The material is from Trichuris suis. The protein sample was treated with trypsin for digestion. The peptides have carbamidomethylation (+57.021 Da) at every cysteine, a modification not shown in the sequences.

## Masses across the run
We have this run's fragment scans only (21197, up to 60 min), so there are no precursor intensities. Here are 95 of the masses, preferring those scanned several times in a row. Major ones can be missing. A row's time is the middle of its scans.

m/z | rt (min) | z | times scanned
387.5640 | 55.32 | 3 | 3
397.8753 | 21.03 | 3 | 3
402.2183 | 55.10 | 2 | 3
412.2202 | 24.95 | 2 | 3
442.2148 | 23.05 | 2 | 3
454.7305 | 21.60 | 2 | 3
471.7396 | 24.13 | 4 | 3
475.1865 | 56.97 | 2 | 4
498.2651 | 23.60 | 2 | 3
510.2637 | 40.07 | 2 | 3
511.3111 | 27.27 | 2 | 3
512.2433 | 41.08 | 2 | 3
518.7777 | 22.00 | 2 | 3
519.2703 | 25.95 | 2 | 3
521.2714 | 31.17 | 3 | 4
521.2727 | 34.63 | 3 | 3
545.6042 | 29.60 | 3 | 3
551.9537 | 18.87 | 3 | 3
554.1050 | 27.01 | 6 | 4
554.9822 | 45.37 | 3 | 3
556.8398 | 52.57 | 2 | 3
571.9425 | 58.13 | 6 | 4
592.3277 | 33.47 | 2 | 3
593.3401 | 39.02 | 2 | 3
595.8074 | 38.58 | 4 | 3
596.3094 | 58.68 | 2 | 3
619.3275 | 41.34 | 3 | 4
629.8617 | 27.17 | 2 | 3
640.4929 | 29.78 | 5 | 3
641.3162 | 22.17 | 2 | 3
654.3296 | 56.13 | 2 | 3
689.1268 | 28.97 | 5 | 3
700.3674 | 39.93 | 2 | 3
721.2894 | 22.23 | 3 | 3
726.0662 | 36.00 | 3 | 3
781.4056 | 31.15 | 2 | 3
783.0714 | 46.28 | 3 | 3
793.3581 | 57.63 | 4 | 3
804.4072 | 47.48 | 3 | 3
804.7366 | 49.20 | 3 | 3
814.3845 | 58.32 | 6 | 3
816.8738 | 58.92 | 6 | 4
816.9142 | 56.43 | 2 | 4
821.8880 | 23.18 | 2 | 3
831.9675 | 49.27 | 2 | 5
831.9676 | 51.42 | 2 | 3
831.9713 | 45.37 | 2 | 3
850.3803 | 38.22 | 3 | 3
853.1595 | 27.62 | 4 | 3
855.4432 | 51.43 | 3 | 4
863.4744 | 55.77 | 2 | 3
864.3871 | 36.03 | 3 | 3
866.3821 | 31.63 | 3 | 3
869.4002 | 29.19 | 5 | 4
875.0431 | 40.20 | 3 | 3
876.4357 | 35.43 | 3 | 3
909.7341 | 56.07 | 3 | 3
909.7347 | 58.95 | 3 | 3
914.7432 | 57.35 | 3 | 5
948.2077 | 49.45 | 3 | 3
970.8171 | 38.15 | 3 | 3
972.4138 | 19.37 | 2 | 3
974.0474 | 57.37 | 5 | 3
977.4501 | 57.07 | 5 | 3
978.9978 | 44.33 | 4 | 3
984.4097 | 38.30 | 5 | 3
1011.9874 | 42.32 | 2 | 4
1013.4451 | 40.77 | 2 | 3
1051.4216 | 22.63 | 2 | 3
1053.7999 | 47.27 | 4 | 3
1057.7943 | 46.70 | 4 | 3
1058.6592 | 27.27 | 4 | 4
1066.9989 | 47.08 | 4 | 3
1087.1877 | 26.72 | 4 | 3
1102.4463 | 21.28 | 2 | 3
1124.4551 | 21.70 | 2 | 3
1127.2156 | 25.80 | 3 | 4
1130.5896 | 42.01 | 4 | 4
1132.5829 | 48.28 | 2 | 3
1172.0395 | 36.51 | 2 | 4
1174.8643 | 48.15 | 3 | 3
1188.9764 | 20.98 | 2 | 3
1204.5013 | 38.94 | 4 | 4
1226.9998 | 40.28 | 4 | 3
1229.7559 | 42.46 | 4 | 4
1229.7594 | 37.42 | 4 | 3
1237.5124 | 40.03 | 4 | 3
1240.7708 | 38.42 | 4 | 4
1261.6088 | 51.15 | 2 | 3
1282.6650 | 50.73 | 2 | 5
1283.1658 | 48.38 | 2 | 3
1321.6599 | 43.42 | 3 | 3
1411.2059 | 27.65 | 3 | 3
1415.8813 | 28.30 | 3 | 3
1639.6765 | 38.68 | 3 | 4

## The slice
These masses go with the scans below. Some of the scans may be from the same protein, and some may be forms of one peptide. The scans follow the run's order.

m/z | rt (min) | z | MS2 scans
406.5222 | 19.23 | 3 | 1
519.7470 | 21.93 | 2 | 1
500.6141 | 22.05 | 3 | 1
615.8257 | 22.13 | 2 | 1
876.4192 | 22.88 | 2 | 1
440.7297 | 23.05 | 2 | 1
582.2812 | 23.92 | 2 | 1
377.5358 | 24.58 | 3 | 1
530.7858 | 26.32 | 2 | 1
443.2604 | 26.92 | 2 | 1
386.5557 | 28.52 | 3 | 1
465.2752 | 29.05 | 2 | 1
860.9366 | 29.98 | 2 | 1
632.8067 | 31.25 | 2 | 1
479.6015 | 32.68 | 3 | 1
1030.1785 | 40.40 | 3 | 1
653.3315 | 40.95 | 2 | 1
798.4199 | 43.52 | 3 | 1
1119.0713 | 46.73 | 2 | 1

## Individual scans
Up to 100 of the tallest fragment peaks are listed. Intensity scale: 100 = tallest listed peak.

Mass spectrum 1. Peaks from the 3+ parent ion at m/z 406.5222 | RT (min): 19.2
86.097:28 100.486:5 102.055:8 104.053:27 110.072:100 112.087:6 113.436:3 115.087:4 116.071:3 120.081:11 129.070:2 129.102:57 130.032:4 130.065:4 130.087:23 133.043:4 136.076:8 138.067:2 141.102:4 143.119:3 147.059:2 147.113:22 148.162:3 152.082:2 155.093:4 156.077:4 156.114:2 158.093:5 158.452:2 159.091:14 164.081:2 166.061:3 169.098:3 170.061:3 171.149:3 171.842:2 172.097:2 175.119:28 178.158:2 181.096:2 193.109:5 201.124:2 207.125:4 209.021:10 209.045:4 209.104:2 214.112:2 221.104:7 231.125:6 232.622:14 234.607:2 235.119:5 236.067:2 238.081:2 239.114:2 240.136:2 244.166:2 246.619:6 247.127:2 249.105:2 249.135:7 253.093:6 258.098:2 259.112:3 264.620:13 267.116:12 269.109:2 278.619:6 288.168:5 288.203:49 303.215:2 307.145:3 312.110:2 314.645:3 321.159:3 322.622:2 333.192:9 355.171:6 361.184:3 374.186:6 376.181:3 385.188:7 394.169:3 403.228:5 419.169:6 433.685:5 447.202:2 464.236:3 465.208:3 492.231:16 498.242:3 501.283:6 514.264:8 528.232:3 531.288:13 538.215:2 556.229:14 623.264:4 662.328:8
Assigned peaks:
L/I immonium 86.097
M immonium 104.053
H immonium 110.072
R-NH3 immonium 112.087
y1-NH3 158.093
y1 175.119
b4(2+) 278.619
y2 288.203
b3-CH4SO 355.171
p-CH4SO(3+) 385.188
y3 403.228
b3 419.169
b4-CH4SO 492.231
y4-NH3 514.264
a4 528.232
y4 531.288
b4-H2O 538.215
b4 556.229
y5 662.328
Likeliest peptide: M(ox)RDHMQDLR 95%
Source protein: Intermediate filament tail domain protein (M513_02789, A0A085MGI8)

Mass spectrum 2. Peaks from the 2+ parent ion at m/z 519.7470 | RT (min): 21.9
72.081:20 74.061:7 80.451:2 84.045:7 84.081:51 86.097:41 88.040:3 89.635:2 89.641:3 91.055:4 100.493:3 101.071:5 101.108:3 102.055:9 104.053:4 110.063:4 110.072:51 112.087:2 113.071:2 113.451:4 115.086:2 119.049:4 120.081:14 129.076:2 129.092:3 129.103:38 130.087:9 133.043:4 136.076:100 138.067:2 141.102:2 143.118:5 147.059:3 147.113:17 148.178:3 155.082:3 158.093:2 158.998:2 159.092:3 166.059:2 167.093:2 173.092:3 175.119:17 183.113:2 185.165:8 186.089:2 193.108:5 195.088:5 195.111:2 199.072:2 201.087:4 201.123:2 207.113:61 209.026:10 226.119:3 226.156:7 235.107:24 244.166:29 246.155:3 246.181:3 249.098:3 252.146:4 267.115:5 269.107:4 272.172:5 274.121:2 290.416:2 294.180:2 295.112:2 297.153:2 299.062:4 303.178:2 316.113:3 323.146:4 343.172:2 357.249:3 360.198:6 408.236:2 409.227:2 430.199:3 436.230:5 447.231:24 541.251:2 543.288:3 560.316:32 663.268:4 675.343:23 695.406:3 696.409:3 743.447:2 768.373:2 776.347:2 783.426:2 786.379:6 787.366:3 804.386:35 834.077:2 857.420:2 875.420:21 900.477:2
Assigned peaks:
E-H2O immonium 84.045
L/I immonium 86.097
D immonium 88.040
E immonium 102.055
R-NH3 immonium 112.087
Y immonium 136.076
y1-NH3 158.093
int AE-CO 173.092
y1 175.119
int LS-H2O 183.113
int NA 186.089
int AE 201.087
int LS 201.123
a2 207.113
b2 235.107
y2 246.155
int AED 316.113
y3-NH3 343.172
y3 360.198
y4 447.231
y5-NH3 543.288
y5 560.316
y6 675.343
y7-H2O 786.379
y7-NH3 787.366
y7 804.386
y8 875.420
Likeliest peptide: YAEDLSNAR 99%
Source protein: Intermediate filament tail domain protein (M513_02789, A0A085MGI8)

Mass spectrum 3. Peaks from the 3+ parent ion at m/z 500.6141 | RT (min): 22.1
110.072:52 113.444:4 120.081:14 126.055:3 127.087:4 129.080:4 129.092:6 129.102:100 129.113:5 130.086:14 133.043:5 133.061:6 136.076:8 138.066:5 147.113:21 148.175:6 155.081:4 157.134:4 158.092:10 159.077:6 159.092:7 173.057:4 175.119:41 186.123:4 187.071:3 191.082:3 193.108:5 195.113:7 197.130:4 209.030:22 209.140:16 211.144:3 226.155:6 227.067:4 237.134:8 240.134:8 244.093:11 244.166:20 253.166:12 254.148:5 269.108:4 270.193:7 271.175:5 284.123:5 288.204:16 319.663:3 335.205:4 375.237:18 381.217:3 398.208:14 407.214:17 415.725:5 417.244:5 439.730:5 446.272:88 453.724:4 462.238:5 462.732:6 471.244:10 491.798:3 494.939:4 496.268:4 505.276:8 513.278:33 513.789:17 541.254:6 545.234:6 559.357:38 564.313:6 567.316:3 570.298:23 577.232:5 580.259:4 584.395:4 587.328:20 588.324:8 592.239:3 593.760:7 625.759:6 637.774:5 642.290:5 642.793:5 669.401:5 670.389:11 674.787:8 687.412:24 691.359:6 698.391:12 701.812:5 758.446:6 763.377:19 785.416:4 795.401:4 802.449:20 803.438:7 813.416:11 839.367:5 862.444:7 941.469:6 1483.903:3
Assigned peaks:
b2-NH3(2+) 127.087
R immonium 129.113
y1-NH3 158.092
int AS 159.077
int DG 173.057
y1 175.119
int GK 186.123
int QD 244.093
b2-NH3 253.166
b2 270.193
y2-NH3 271.175
y2 288.204
y6-H2O(2+) 335.205
y3 375.237
b7-H2O(2+) 398.208
b7(2+) 407.214
y4 446.272
b8-H2O(2+) 462.238
b8-NH3(2+) 462.732
b8(2+) 471.244
p-NH3(3+) 494.939
b4 513.278
y5 559.357
b5 570.298
y6-H2O 669.401
y6-NH3 670.389
y6 687.412
b6 698.391
y7-NH3 785.416
b7-H2O 795.401
y7 802.449
b7 813.416
b8 941.469
Likeliest peptide: LRQDGKDQIASLR 99%
Source protein: Intermediate filament tail domain protein (M513_02789, A0A085MGI8)

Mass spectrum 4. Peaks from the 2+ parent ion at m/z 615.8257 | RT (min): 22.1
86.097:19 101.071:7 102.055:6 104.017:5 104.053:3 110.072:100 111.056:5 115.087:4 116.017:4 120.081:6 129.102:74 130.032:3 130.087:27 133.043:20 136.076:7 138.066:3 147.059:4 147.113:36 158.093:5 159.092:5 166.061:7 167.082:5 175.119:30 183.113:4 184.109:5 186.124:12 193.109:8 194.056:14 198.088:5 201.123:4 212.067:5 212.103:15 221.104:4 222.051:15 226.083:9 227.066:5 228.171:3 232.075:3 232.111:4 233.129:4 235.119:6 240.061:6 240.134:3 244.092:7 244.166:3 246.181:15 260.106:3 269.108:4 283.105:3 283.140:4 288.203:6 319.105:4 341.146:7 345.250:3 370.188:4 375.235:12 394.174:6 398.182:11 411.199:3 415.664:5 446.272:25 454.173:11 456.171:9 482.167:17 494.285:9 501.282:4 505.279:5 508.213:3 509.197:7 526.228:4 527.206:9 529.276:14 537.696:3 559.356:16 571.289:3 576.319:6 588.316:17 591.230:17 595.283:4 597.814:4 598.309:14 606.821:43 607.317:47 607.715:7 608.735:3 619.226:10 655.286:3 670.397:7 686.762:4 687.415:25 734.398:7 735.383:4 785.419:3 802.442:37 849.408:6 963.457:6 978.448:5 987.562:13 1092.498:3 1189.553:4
Compared with scan 3, this peptide measures about 269.18 Da lighter. The peaks in common include scan 3's y1, y2, y3, y4, y5, y6 and y7. Shifted by that mass: scan 3's b4 to 244.092 (b2 here).
Assigned peaks:
L/I immonium 86.097
a1 101.071
y1-NH3 158.093
y1 175.119
b2-H2O 226.083
b2-NH3 227.066
b2 244.092
b3-H2O 283.105
y2 288.203
y3 375.235
b4-H2O 411.199
y4 446.272
y9(2+) 494.285
b5-H2O 526.228
b5-NH3 527.206
y5 559.356
p-H2O(2+) 606.821
p-NH3(2+) 607.317
y6 687.415
y7-NH3 785.419
y7 802.442
y9 987.562
Likeliest peptide: QDGKDQIASLR 99%
Source protein: Intermediate filament tail domain protein (M513_02789, A0A085MGI8)

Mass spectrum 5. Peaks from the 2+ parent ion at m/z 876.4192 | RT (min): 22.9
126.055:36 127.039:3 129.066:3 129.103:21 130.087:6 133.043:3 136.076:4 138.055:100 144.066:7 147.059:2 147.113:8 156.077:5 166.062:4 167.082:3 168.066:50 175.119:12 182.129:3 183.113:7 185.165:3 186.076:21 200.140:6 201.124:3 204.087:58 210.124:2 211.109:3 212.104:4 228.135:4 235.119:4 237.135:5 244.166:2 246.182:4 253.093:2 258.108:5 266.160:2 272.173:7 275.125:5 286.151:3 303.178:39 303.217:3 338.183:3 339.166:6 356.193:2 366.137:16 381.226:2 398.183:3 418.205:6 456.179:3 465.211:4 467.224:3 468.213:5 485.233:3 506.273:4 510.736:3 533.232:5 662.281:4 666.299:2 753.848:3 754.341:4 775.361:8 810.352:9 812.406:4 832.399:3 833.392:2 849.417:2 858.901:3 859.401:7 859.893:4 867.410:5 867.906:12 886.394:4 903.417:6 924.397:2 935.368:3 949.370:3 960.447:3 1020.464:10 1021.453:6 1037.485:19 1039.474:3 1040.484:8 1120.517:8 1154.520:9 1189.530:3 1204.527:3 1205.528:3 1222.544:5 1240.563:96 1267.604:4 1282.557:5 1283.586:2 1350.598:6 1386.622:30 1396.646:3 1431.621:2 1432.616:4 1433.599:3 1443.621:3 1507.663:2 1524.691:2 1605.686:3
Assigned peaks:
y1 175.119
a2 200.140
b2-H2O 210.124
b2-NH3 211.109
b2 228.135
y2-NH3 286.151
y2 303.178
b3-H2O 338.183
b3-NH3 339.166
b3 356.193
y3 418.205
b4-H2O 467.224
b4-NH3 468.213
b4 485.233
y4 533.232
y5 662.281
y12-H2O(2+) 753.848
y12-NH3(2+) 754.341
y6 775.361
b7-NH3 832.399
b7 849.417
p-H2O(2+) 867.410
p-NH3(2+) 867.906
y7-NH3 886.394
y7 903.417
b8-NH3 960.447
y8 1040.484
y9 1154.520
y10 1267.604
y11 1396.646
Likeliest peptide: QVQELNHQLEDDQR 99%
Source protein: Intermediate filament tail domain protein (M513_02789, A0A085MGI8)

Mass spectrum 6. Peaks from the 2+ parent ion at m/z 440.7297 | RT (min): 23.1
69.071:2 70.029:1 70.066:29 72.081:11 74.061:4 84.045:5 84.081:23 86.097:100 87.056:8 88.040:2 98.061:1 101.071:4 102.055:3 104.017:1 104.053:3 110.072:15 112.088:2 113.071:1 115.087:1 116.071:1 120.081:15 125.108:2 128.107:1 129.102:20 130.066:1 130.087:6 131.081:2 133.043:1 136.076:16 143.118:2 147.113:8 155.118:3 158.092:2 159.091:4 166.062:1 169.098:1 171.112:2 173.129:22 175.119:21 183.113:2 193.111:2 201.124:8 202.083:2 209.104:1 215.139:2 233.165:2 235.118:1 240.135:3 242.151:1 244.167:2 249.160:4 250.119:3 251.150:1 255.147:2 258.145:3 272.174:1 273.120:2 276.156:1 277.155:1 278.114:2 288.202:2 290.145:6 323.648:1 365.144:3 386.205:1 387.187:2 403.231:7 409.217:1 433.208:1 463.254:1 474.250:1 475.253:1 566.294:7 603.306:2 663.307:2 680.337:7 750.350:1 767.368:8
Assigned peaks:
L/I immonium 86.097
N immonium 87.056
D immonium 88.040
R-NH3 immonium 112.088
Y immonium 136.076
y1-NH3 158.092
a2 173.129
y1 175.119
b2-H2O 183.113
b2 201.124
int SN 202.083
int YI-CO 249.160
int NY-CO 250.119
y2-NH3 273.120
int YI 277.155
int NY 278.114
y2 290.145
int SNY 365.144
y3-NH3 386.205
y3 403.231
y4 566.294
y5-NH3 663.307
y5 680.337
y6-NH3 750.350
y6 767.368
Likeliest peptide: LSNYIDR 99%
Source protein: Intermediate filament tail domain protein (M513_02789, A0A085MGI8)

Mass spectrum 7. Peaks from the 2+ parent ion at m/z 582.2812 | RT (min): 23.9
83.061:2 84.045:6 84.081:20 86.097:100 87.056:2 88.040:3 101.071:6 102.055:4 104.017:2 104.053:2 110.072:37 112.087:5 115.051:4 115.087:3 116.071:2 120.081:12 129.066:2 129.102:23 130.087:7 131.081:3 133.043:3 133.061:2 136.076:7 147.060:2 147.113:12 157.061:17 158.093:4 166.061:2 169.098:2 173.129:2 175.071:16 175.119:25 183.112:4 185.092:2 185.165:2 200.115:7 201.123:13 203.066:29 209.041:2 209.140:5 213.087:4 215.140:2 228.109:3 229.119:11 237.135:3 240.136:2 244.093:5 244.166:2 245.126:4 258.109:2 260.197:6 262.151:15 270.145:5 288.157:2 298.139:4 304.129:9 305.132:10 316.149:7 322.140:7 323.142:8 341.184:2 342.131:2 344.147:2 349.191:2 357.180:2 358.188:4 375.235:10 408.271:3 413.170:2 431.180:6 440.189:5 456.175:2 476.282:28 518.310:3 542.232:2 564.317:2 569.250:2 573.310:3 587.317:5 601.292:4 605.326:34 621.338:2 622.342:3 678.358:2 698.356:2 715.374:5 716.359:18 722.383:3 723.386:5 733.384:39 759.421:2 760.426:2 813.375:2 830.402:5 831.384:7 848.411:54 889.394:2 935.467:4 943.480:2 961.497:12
Assigned peaks:
E-H2O immonium 84.045
L/I immonium 86.097
D immonium 88.040
Q immonium 101.071
E immonium 102.055
R-NH3 immonium 112.087
y1-NH3 158.093
int LS-CO 173.129
a2 175.071
y1 175.119
int LS-H2O 183.112
int LS 201.123
b2 203.066
int TL 215.140
int DL 229.119
int DQ 244.093
y2-NH3 245.126
int QE 258.109
y2 262.151
a3 288.157
b3-H2O 298.139
b3 316.149
int DLD 344.147
int LDQ 357.180
y6-H2O(2+) 358.188
y3 375.235
b4-H2O 413.170
b4 431.180
y4 476.282
y5-H2O 587.317
y5 605.326
y6-H2O 715.374
y6-NH3 716.359
y6 733.384
y7-H2O 830.402
y7-NH3 831.384
y7 848.411
y8-H2O 943.480
y8 961.497
Likeliest peptide: SDLDQETLSR 99%
Source protein: Intermediate filament tail domain protein (M513_02789, A0A085MGI8)

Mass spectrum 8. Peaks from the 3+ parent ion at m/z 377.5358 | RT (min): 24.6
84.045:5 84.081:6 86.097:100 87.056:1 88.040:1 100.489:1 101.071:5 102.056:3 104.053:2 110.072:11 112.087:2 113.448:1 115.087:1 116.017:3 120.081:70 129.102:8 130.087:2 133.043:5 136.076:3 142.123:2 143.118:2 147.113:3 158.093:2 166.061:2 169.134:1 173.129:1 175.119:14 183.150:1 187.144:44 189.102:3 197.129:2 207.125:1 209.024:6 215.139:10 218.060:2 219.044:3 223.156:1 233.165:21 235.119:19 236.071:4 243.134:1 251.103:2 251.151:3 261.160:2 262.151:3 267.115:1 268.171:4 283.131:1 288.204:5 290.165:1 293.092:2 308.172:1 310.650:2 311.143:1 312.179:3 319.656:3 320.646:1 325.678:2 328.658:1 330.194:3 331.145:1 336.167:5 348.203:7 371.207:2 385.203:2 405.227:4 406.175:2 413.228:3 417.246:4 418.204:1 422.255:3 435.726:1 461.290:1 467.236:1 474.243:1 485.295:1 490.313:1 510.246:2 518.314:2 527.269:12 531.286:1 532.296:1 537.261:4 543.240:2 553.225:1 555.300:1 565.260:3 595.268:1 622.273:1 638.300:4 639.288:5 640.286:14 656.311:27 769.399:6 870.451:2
Assigned peaks:
E-H2O immonium 84.045
L/I immonium 86.097
N immonium 87.056
E immonium 102.056
H immonium 110.072
R-NH3 immonium 112.087
F immonium 120.081
y1-NH3 158.093
y1 175.119
int IT-CO 187.144
int IT-H2O 197.129
int IT 215.139
a2 233.165
int LE 243.134
b2 261.160
y2 312.179
y5-H2O(2+) 319.656
y5(2+) 328.658
y6(2+) 385.203
y3 413.228
y7(2+) 435.726
y4-NH3 510.246
y4 527.269
y5-H2O 638.300
y5-NH3 639.288
y5 656.311
y6 769.399
y7 870.451
Likeliest peptide: FITLENTHR 99%
Source protein: Intermediate filament tail domain protein (M513_02789, A0A085MGI8)

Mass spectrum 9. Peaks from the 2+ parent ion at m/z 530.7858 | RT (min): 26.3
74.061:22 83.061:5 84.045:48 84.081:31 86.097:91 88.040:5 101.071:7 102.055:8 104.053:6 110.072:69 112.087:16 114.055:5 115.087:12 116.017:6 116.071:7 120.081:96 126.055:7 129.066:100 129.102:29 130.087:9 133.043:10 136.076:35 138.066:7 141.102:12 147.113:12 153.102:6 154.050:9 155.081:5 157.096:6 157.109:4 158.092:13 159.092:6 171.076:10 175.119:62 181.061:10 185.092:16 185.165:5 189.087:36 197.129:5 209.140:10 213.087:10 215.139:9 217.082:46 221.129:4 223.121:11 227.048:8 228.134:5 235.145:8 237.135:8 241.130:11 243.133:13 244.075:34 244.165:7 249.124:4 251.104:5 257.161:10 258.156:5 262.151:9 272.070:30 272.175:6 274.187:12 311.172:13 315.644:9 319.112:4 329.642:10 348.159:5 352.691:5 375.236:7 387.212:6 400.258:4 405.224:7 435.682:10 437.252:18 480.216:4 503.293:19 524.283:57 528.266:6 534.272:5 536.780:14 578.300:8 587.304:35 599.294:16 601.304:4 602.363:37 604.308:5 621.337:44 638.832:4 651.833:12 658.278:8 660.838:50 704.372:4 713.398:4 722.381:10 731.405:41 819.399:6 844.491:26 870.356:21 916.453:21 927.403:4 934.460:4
Assigned peaks:
E-H2O immonium 84.045
L/I immonium 86.097
Q immonium 101.071
E immonium 102.055
R-NH3 immonium 112.087
y1-H2O 157.109
y1-NH3 158.092
y1 175.119
a2 189.087
b2 217.082
y2 262.151
y3 375.236
y4 503.293
y5 602.363
y6-H2O 713.398
y6 731.405
y7 844.491
Likeliest peptide: SEIEVQISR 99%
Source protein: Intermediate filament tail domain protein (M513_02789, A0A085MGI8)

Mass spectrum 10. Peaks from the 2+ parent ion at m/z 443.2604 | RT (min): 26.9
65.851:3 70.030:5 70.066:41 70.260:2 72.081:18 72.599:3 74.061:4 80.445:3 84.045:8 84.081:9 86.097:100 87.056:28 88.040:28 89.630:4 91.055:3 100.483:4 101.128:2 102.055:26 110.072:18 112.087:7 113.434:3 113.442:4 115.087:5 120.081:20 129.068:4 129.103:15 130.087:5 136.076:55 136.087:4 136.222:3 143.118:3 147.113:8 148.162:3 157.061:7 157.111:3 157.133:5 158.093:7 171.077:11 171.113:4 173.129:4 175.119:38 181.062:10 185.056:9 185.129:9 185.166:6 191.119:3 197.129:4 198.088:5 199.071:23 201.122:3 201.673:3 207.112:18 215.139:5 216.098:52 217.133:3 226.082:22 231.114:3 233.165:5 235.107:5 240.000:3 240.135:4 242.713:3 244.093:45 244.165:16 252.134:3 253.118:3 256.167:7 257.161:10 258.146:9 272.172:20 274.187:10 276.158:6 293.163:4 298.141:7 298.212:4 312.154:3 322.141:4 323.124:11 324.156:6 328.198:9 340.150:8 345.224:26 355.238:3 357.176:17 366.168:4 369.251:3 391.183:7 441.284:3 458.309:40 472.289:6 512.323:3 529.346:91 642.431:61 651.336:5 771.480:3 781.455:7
Assigned peaks:
V immonium 72.081
E-H2O immonium 84.045
L/I immonium 86.097
a1 87.056
E immonium 102.055
R-NH3 immonium 112.087
int AV-CO 143.118
int LA-CO 157.133
y1-NH3 158.093
int AV 171.113
y1 175.119
int LA 185.129
a2 216.098
b2-H2O 226.082
b2 244.093
int ALA 256.167
y2-NH3 257.161
y2 274.187
int LAL 298.212
y3-NH3 328.198
b3-NH3 340.150
y3 345.224
b3 357.176
int LALA 369.251
y4-NH3 441.284
y4 458.309
y5-NH3 512.323
y5 529.346
y6 642.431
y7 771.480
Likeliest peptide: NELALAVR 99%
Source protein: Intermediate filament tail domain protein (M513_02789, A0A085MGI8)

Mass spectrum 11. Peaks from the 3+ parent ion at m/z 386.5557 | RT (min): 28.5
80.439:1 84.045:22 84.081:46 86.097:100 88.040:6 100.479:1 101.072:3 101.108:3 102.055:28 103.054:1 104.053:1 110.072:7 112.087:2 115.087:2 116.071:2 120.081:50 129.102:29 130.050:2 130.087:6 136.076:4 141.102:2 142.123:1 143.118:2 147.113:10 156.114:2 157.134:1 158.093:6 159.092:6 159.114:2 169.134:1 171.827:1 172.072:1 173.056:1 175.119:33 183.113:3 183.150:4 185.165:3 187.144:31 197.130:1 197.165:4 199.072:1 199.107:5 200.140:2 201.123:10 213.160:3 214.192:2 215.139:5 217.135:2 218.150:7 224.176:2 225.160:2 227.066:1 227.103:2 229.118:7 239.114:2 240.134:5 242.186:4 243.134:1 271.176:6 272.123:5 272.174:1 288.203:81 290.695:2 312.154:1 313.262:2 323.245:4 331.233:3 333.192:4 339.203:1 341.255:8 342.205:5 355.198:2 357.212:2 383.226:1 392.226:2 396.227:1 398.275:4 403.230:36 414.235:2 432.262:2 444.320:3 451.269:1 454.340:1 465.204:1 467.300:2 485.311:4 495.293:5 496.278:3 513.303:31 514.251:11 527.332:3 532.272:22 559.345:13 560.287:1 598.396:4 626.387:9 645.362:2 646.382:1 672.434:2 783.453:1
Assigned peaks:
E-H2O immonium 84.045
K-NH3 immonium 84.081
L/I immonium 86.097
D immonium 88.040
a1 101.108
E immonium 102.055
R-NH3 immonium 112.087
y1-NH3 158.093
int GD 173.056
y1 175.119
int LV-CO 185.165
int DL-CO 201.123
int LV 213.160
a2 214.192
int LE-CO 215.139
b2-H2O 224.176
b2-NH3 225.160
int DL 229.118
b2 242.186
int LE 243.134
y2-NH3 271.176
int VGD 272.123
y2 288.203
a3 313.262
b3-H2O 323.245
b3 341.255
b4 398.275
y3 403.230
a5 485.311
b5-H2O 495.293
b5-NH3 496.278
b5 513.303
y4 532.272
a6 598.396
b6 626.387
y5 645.362
Likeliest peptide: KLVGDLEDLR 99%
Source protein: Intermediate filament tail domain protein (M513_02789, A0A085MGI8)

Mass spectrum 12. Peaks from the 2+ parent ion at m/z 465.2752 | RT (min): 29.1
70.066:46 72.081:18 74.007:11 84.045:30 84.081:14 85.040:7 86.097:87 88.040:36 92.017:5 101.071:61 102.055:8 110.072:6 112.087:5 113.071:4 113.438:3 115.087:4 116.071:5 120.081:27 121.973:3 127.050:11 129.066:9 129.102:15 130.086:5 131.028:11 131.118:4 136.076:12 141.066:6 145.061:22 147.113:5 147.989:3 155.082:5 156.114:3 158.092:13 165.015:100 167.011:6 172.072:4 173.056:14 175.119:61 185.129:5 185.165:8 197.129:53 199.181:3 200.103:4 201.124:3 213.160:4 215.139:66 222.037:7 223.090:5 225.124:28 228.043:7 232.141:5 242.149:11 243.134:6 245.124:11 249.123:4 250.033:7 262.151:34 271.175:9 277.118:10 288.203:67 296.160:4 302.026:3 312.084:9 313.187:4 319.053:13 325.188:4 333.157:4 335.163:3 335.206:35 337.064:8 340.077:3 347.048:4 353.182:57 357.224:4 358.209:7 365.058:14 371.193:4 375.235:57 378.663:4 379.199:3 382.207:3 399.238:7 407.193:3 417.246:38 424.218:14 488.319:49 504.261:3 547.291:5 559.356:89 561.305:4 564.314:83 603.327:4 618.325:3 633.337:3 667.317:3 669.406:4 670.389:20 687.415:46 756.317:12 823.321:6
Assigned peaks:
E-H2O immonium 84.045
L/I immonium 86.097
Q immonium 101.071
a1 102.055
R-NH3 immonium 112.087
y1-NH3 158.092
y1 175.119
int AL 185.129
int QA 200.103
int LS 201.124
a2 215.139
b2-H2O 225.124
int LQ 242.149
b2 243.134
y2-NH3 245.124
y2 262.151
y5-H2O(2+) 271.175
int LQA 313.187
y6-H2O(2+) 335.206
b3-H2O 353.182
y3-H2O 357.224
y3-NH3 358.209
b3 371.193
y3 375.235
b4-H2O 424.218
y4 488.319
y5 559.356
y6-H2O 669.406
y6-NH3 670.389
y6 687.415
Likeliest peptide: ELQALLSR 99%
Source protein: Intermediate filament tail domain protein (M513_02789, A0A085MGI8)

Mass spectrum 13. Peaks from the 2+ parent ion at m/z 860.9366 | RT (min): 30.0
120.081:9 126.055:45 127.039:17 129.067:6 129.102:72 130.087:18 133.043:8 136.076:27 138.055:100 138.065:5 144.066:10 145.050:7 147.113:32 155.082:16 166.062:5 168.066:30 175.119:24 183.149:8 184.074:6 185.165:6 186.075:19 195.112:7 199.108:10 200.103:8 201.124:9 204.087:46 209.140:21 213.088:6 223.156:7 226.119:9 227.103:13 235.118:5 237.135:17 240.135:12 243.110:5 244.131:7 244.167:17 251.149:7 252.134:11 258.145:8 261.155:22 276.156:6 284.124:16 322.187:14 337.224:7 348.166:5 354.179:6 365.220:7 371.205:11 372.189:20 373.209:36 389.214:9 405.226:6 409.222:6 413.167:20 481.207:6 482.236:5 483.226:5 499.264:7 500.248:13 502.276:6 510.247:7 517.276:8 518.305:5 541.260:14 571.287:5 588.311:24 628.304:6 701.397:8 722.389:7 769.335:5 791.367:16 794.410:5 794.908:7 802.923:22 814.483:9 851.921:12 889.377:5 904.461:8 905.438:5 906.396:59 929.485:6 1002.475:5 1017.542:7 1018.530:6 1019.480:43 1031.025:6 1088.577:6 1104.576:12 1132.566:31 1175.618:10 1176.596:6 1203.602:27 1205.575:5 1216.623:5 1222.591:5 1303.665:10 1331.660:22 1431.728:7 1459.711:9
Assigned peaks:
y1-H2O 129.102
y1-NH3 130.087
Y immonium 136.076
y1 147.113
a2 201.124
y2-NH3 244.131
y2 261.155
y3-H2O 371.205
y3-NH3 372.189
y3 389.214
b4-NH3 482.236
b4 499.264
y4-NH3 500.248
b8(2+) 510.247
y4 517.276
y5-NH3 571.287
y5 588.311
b5 628.304
y6 701.397
b6 791.367
y13-NH3(2+) 794.410
y13-NH3(2+) 13C 794.908
y13(2+) 802.923
y7 814.483
p-NH3(2+) 851.921
b7-NH3 889.377
b7 906.396
b8 1019.480
a9 1104.576
b9 1132.566
b10 1203.602
a11 1303.665
b11 1331.660
a12 1431.728
b12 1459.711
Likeliest peptide: DIRNEYDIIAQQNK isolated at M+1 99%
Source protein: Intermediate filament tail domain protein (M513_02789, A0A085MGI8)

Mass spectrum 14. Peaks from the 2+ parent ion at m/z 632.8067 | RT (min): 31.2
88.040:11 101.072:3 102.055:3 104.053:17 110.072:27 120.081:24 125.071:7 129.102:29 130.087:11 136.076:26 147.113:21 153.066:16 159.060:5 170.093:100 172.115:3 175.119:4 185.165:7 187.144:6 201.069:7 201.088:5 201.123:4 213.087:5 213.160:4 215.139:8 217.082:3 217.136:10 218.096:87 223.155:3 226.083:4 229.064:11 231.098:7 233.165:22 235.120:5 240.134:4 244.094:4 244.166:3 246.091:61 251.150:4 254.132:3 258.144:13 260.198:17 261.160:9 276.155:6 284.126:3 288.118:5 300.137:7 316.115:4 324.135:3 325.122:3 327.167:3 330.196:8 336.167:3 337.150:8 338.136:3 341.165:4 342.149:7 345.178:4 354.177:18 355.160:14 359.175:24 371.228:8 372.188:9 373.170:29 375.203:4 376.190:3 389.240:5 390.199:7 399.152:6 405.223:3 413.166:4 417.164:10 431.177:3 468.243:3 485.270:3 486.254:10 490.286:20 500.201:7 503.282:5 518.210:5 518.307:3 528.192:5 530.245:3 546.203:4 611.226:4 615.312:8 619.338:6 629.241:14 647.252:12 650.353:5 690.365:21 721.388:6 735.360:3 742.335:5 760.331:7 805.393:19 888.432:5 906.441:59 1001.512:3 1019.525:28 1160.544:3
Assigned peaks:
D immonium 88.040
E immonium 102.055
M immonium 104.053
y1-H2O 129.102
y1-NH3 130.087
y1 147.113
a2 218.096
b2-NH3 229.064
b2 246.091
y2 260.198
int TDA 288.118
int DAE 316.115
b3-H2O 341.165
b3-NH3 342.149
b3 359.175
y3-H2O 371.228
y3 389.240
int TDAE 417.164
int AETE 431.177
y4 490.286
y6 690.365
y7 805.393
y8-H2O 888.432
y8 906.441
y9-H2O 1001.512
y9 1019.525
Likeliest peptide: NMITDAETEIK 99%
Source protein: Intermediate filament tail domain protein (M513_02789, A0A085MGI8)

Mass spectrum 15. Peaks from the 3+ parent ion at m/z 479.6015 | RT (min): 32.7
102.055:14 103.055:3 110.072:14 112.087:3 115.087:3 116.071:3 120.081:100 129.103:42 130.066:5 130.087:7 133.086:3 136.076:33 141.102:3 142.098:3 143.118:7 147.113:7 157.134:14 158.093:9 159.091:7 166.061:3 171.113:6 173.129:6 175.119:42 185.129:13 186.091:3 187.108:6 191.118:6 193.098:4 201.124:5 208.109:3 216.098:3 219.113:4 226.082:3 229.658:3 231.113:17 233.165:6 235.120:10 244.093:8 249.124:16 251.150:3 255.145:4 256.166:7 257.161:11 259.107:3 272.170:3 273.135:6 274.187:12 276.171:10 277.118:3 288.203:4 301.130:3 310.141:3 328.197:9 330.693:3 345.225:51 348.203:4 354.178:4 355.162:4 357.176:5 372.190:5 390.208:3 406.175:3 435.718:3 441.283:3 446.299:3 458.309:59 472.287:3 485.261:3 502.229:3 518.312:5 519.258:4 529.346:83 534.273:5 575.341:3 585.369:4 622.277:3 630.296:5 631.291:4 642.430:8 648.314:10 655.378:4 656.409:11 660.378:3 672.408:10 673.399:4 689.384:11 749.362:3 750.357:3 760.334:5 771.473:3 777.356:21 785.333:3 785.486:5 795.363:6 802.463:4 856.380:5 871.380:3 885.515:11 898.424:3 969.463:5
Against scan 10, the neutral mass is about 551.28 Da heavier. The peaks in common include scan 10's y1, y2, y3, y4, y5, y6 and y7. Shifted by that mass: scan 10's b2 to 795.363 (b6 here).
Assigned peaks:
a1 102.055
R-NH3 immonium 112.087
F immonium 120.081
int AV-CO 143.118
int LA-CO 157.134
y1-NH3 158.093
int AV 171.113
y1 175.119
int LA 185.129
int NE-CO 216.098
int NE-H2O 226.082
y4(2+) 229.658
int NE 244.093
a2 249.124
int ALA 256.166
y2-NH3 257.161
b2-H2O 259.107
y2 274.187
int FK 276.171
b2 277.118
y3-NH3 328.197
y3 345.225
int KNE-H2O 354.178
int NEL 357.176
int KNE 372.190
b3-H2O 406.175
y4-NH3 441.283
y4 458.309
int FKNE 519.258
y5 529.346
b4-H2O 534.273
y6 642.430
b5-H2O 648.314
y7 771.473
b6-H2O 777.356
b6 795.363
y8 885.515
Likeliest peptide: EFFKNELALAVR 99%
Source protein: Intermediate filament tail domain protein (M513_02789, A0A085MGI8)

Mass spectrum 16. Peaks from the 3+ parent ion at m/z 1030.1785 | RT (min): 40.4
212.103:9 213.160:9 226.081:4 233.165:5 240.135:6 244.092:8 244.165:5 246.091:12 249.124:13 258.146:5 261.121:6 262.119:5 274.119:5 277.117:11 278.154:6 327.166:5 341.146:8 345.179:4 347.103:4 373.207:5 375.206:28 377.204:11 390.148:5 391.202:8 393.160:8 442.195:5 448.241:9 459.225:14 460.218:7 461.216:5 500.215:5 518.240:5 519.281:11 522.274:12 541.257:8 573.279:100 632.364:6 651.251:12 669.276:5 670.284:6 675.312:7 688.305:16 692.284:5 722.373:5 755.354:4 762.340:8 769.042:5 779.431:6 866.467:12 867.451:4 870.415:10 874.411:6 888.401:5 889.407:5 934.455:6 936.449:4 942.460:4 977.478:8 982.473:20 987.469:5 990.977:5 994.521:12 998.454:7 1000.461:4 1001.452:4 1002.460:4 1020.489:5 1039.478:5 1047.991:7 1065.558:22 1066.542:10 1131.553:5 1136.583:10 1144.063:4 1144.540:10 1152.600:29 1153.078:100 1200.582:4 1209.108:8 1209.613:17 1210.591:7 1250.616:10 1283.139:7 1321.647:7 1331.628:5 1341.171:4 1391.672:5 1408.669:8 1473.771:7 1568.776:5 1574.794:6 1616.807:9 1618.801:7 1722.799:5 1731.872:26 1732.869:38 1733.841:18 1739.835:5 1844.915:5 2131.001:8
Assigned peaks:
b2 213.160
y2-H2O 258.146
y3 377.204
y4 448.241
y5 519.281
y6 632.364
y7 779.431
y8 866.467
y9 994.521
y10 1065.558
y14-NH3 1391.672
Likeliest peptide: IVTEMGSSTVSGISPSFSANAAQSFLAATEK 90%
Source protein: Intermediate filament tail domain protein (M513_02789, A0A085MGI8)

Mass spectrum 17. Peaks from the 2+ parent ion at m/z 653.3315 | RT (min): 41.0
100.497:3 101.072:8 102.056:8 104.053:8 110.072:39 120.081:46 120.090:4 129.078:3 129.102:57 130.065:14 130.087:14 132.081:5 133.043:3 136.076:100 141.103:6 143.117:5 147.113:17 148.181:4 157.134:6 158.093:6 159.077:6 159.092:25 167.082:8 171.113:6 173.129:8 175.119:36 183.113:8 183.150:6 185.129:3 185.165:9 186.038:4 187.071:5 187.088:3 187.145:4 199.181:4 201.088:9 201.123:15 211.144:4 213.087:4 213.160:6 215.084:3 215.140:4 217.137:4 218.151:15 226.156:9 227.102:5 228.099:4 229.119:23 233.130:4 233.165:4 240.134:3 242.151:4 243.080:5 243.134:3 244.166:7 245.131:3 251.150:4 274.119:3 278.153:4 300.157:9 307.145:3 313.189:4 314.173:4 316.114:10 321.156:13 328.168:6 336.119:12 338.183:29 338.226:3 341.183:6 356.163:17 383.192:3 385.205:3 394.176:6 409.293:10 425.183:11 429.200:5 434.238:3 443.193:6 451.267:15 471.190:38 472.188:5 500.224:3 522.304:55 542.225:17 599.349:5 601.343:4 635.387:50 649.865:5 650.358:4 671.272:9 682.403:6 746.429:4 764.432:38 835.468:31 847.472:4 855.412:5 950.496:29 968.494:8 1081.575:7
Assigned peaks:
Q immonium 101.072
E immonium 102.056
M immonium 104.053
Y immonium 136.076
int IA-CO 157.134
y1-NH3 158.093
int DA-CO 159.077
y1 175.119
int IA 185.129
int DA 187.071
int AE 201.088
int LD-CO 201.123
a2 215.084
int EI-CO 215.140
int ML-CO 217.137
int LD 229.119
b2 243.080
int EI 243.134
int ML 245.131
int LDA 300.157
int AEI 314.173
int DAE 316.114
y2-NH3 321.156
a3 328.168
y2 338.183
b3 356.163
int AEIA 385.205
int LDAE 429.200
y3-NH3 434.238
a4 443.193
y3 451.267
b4 471.190
y4 522.304
b5 542.225
y5 635.387
b6 671.272
y6 764.432
y7 835.468
y8 950.496
Likeliest peptide: (pyro)-QMLDAEIAIYR 99%
Source protein: Intermediate filament tail domain protein (M513_02789, A0A085MGI8)

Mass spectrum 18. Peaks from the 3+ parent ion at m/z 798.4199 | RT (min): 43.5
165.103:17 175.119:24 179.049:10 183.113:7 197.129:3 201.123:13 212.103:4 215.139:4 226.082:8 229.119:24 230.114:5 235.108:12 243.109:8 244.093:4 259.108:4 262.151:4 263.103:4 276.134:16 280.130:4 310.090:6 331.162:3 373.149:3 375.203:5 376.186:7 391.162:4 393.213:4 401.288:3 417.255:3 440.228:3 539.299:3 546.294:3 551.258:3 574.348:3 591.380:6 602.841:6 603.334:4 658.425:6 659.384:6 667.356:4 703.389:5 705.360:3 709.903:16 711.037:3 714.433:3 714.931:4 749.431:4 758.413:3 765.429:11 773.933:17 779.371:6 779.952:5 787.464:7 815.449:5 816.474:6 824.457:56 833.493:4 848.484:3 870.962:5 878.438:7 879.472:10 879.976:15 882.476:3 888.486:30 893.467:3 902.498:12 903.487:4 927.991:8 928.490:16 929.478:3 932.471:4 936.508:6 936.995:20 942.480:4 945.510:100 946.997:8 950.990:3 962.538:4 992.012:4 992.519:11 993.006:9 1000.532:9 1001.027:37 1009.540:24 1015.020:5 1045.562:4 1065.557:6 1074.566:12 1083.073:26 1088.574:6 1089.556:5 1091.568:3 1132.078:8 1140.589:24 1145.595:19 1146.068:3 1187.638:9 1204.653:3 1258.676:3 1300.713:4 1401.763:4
Assigned peaks:
y1 175.119
int TL-H2O 197.129
a2 201.123
int QT-H2O 212.103
int TL 215.139
b2 229.119
int QT 230.114
int DF-CO 235.108
int QN 243.109
int DF 263.103
int FQ 276.134
int TQT 331.162
b3 376.186
int DFQ 391.162
y6(2+) 417.255
y8(2+) 546.294
y4-NH3 574.348
y4 591.380
y9(2+) 602.841
y10(2+) 659.384
y5-NH3 703.389
y11(2+) 709.903
y12-NH3(2+) 765.429
y12(2+) 773.933
y13-H2O(2+) 815.449
y6-NH3 816.474
y13(2+) 824.457
y6 833.493
y14-H2O(2+) 879.472
y14-NH3(2+) 879.976
y14(2+) 888.486
y15-H2O(2+) 936.508
y15-NH3(2+) 936.995
y15(2+) 945.510
y7 962.538
y16-H2O(2+) 1000.532
y16-NH3(2+) 1001.027
y16(2+) 1009.540
y8-NH3 1074.566
y17(2+) 1083.073
y8 1091.568
y18-NH3(2+) 1132.078
y18(2+) 1140.589
y9-NH3 1187.638
y9 1204.653
y10-NH3 1300.713
y11-NH3 1401.763
Likeliest peptide: IDFQNQTQTLLEELEFLRR 99%
Source protein: Intermediate filament tail domain protein (M513_02789, A0A085MGI8)

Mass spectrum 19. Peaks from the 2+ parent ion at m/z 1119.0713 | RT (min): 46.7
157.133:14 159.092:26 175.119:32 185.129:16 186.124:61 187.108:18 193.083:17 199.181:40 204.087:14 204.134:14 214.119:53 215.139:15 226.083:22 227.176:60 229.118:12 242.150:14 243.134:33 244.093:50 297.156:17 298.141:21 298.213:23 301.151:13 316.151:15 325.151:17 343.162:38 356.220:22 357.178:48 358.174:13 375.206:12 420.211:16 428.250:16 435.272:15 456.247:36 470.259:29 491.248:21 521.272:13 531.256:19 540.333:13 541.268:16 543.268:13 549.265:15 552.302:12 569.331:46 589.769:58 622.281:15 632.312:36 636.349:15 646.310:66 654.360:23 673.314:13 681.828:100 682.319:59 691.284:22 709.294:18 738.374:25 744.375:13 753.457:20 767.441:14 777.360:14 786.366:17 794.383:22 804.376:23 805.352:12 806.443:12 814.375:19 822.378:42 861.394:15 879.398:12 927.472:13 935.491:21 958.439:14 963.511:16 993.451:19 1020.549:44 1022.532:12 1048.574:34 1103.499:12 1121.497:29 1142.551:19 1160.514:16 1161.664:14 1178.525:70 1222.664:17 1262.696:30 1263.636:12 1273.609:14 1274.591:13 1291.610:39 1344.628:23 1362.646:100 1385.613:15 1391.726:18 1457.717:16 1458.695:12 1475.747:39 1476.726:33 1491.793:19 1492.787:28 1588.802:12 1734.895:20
Against scan 18, the neutral mass is about 156.11 Da lighter. The peaks in common include that scan's b2 and y1. Moved by the same mass: scan 18's y4 to 435.272 (y3 here), y7 to 806.443 (y6 here).
Assigned peaks:
y1 175.119
b2 229.118
b3-H2O 358.174
y3 435.272
y6 806.443
y7 935.491
b8-NH3 958.439
y8 1048.574
y9 1161.664
y10 1262.696
y12 1491.793
y12 13C 1492.787
Likeliest peptide: IDFQNQTQTLLEELEFLR 90%
Source protein: Intermediate filament tail domain protein (M513_02789, A0A085MGI8)
Likely interfering peptide: YGIGSACIGGGQGIAILLENVSS [z=2] - y2 193.083, b6 549.265, b7 709.294, b8 822.378, b11 993.451, b13 1178.525, b14 1291.610, b15 1362.646

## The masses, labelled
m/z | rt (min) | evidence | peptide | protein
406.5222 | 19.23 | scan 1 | M(ox)RDHMQDLR | Intermediate filament tail domain protein (A0A085MGI8)
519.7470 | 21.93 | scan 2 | YAEDLSNAR | Intermediate filament tail domain protein (A0A085MGI8)
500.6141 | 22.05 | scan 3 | LRQDGKDQIASLR | Intermediate filament tail domain protein (A0A085MGI8)
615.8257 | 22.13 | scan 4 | QDGKDQIASLR | Intermediate filament tail domain protein (A0A085MGI8)
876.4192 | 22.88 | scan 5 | QVQELNHQLEDDQR | Intermediate filament tail domain protein (A0A085MGI8)
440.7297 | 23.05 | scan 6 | LSNYIDR | Intermediate filament tail domain protein (A0A085MGI8)
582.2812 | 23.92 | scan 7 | SDLDQETLSR | Intermediate filament tail domain protein (A0A085MGI8)
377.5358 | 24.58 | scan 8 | FITLENTHR | Intermediate filament tail domain protein (A0A085MGI8)
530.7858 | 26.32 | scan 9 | SEIEVQISR | Intermediate filament tail domain protein (A0A085MGI8)
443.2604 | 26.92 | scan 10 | NELALAVR | Intermediate filament tail domain protein (A0A085MGI8)
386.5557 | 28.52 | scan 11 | KLVGDLEDLR | Intermediate filament tail domain protein (A0A085MGI8)
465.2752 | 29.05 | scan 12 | ELQALLSR | Intermediate filament tail domain protein (A0A085MGI8)
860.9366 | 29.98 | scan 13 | DIRNEYDIIAQQNK isolated at M+1 | Intermediate filament tail domain protein (A0A085MGI8)
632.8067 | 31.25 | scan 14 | NMITDAETEIK | Intermediate filament tail domain protein (A0A085MGI8)
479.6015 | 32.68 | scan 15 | EFFKNELALAVR | Intermediate filament tail domain protein (A0A085MGI8)
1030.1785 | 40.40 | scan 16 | IVTEMGSSTVSGISPSFSANAAQSFLAATEK | Intermediate filament tail domain protein (A0A085MGI8)
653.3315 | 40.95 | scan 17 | (pyro)-QMLDAEIAIYR | Intermediate filament tail domain protein (A0A085MGI8)
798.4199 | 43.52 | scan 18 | IDFQNQTQTLLEELEFLRR | Intermediate filament tail domain protein (A0A085MGI8)
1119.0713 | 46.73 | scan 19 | IDFQNQTQTLLEELEFLR | Intermediate filament tail domain protein (A0A085MGI8)

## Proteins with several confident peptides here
- Scans 1, 2, 3, 4, 5, 6, 7, 8, 9, 10, 11, 12, 13, 14, 15, 16, 17, 18 and 19: 19 peptides of Intermediate filament tail domain protein (M513_02789, A0A085MGI8). These scans cover residues 49-79, 91-97, 107-116, 130-138, 149-157, 175-198, 230-258, 266-273, 280-305, 340-348, 383-396, 431-441 and 507-515 of its 606 residues.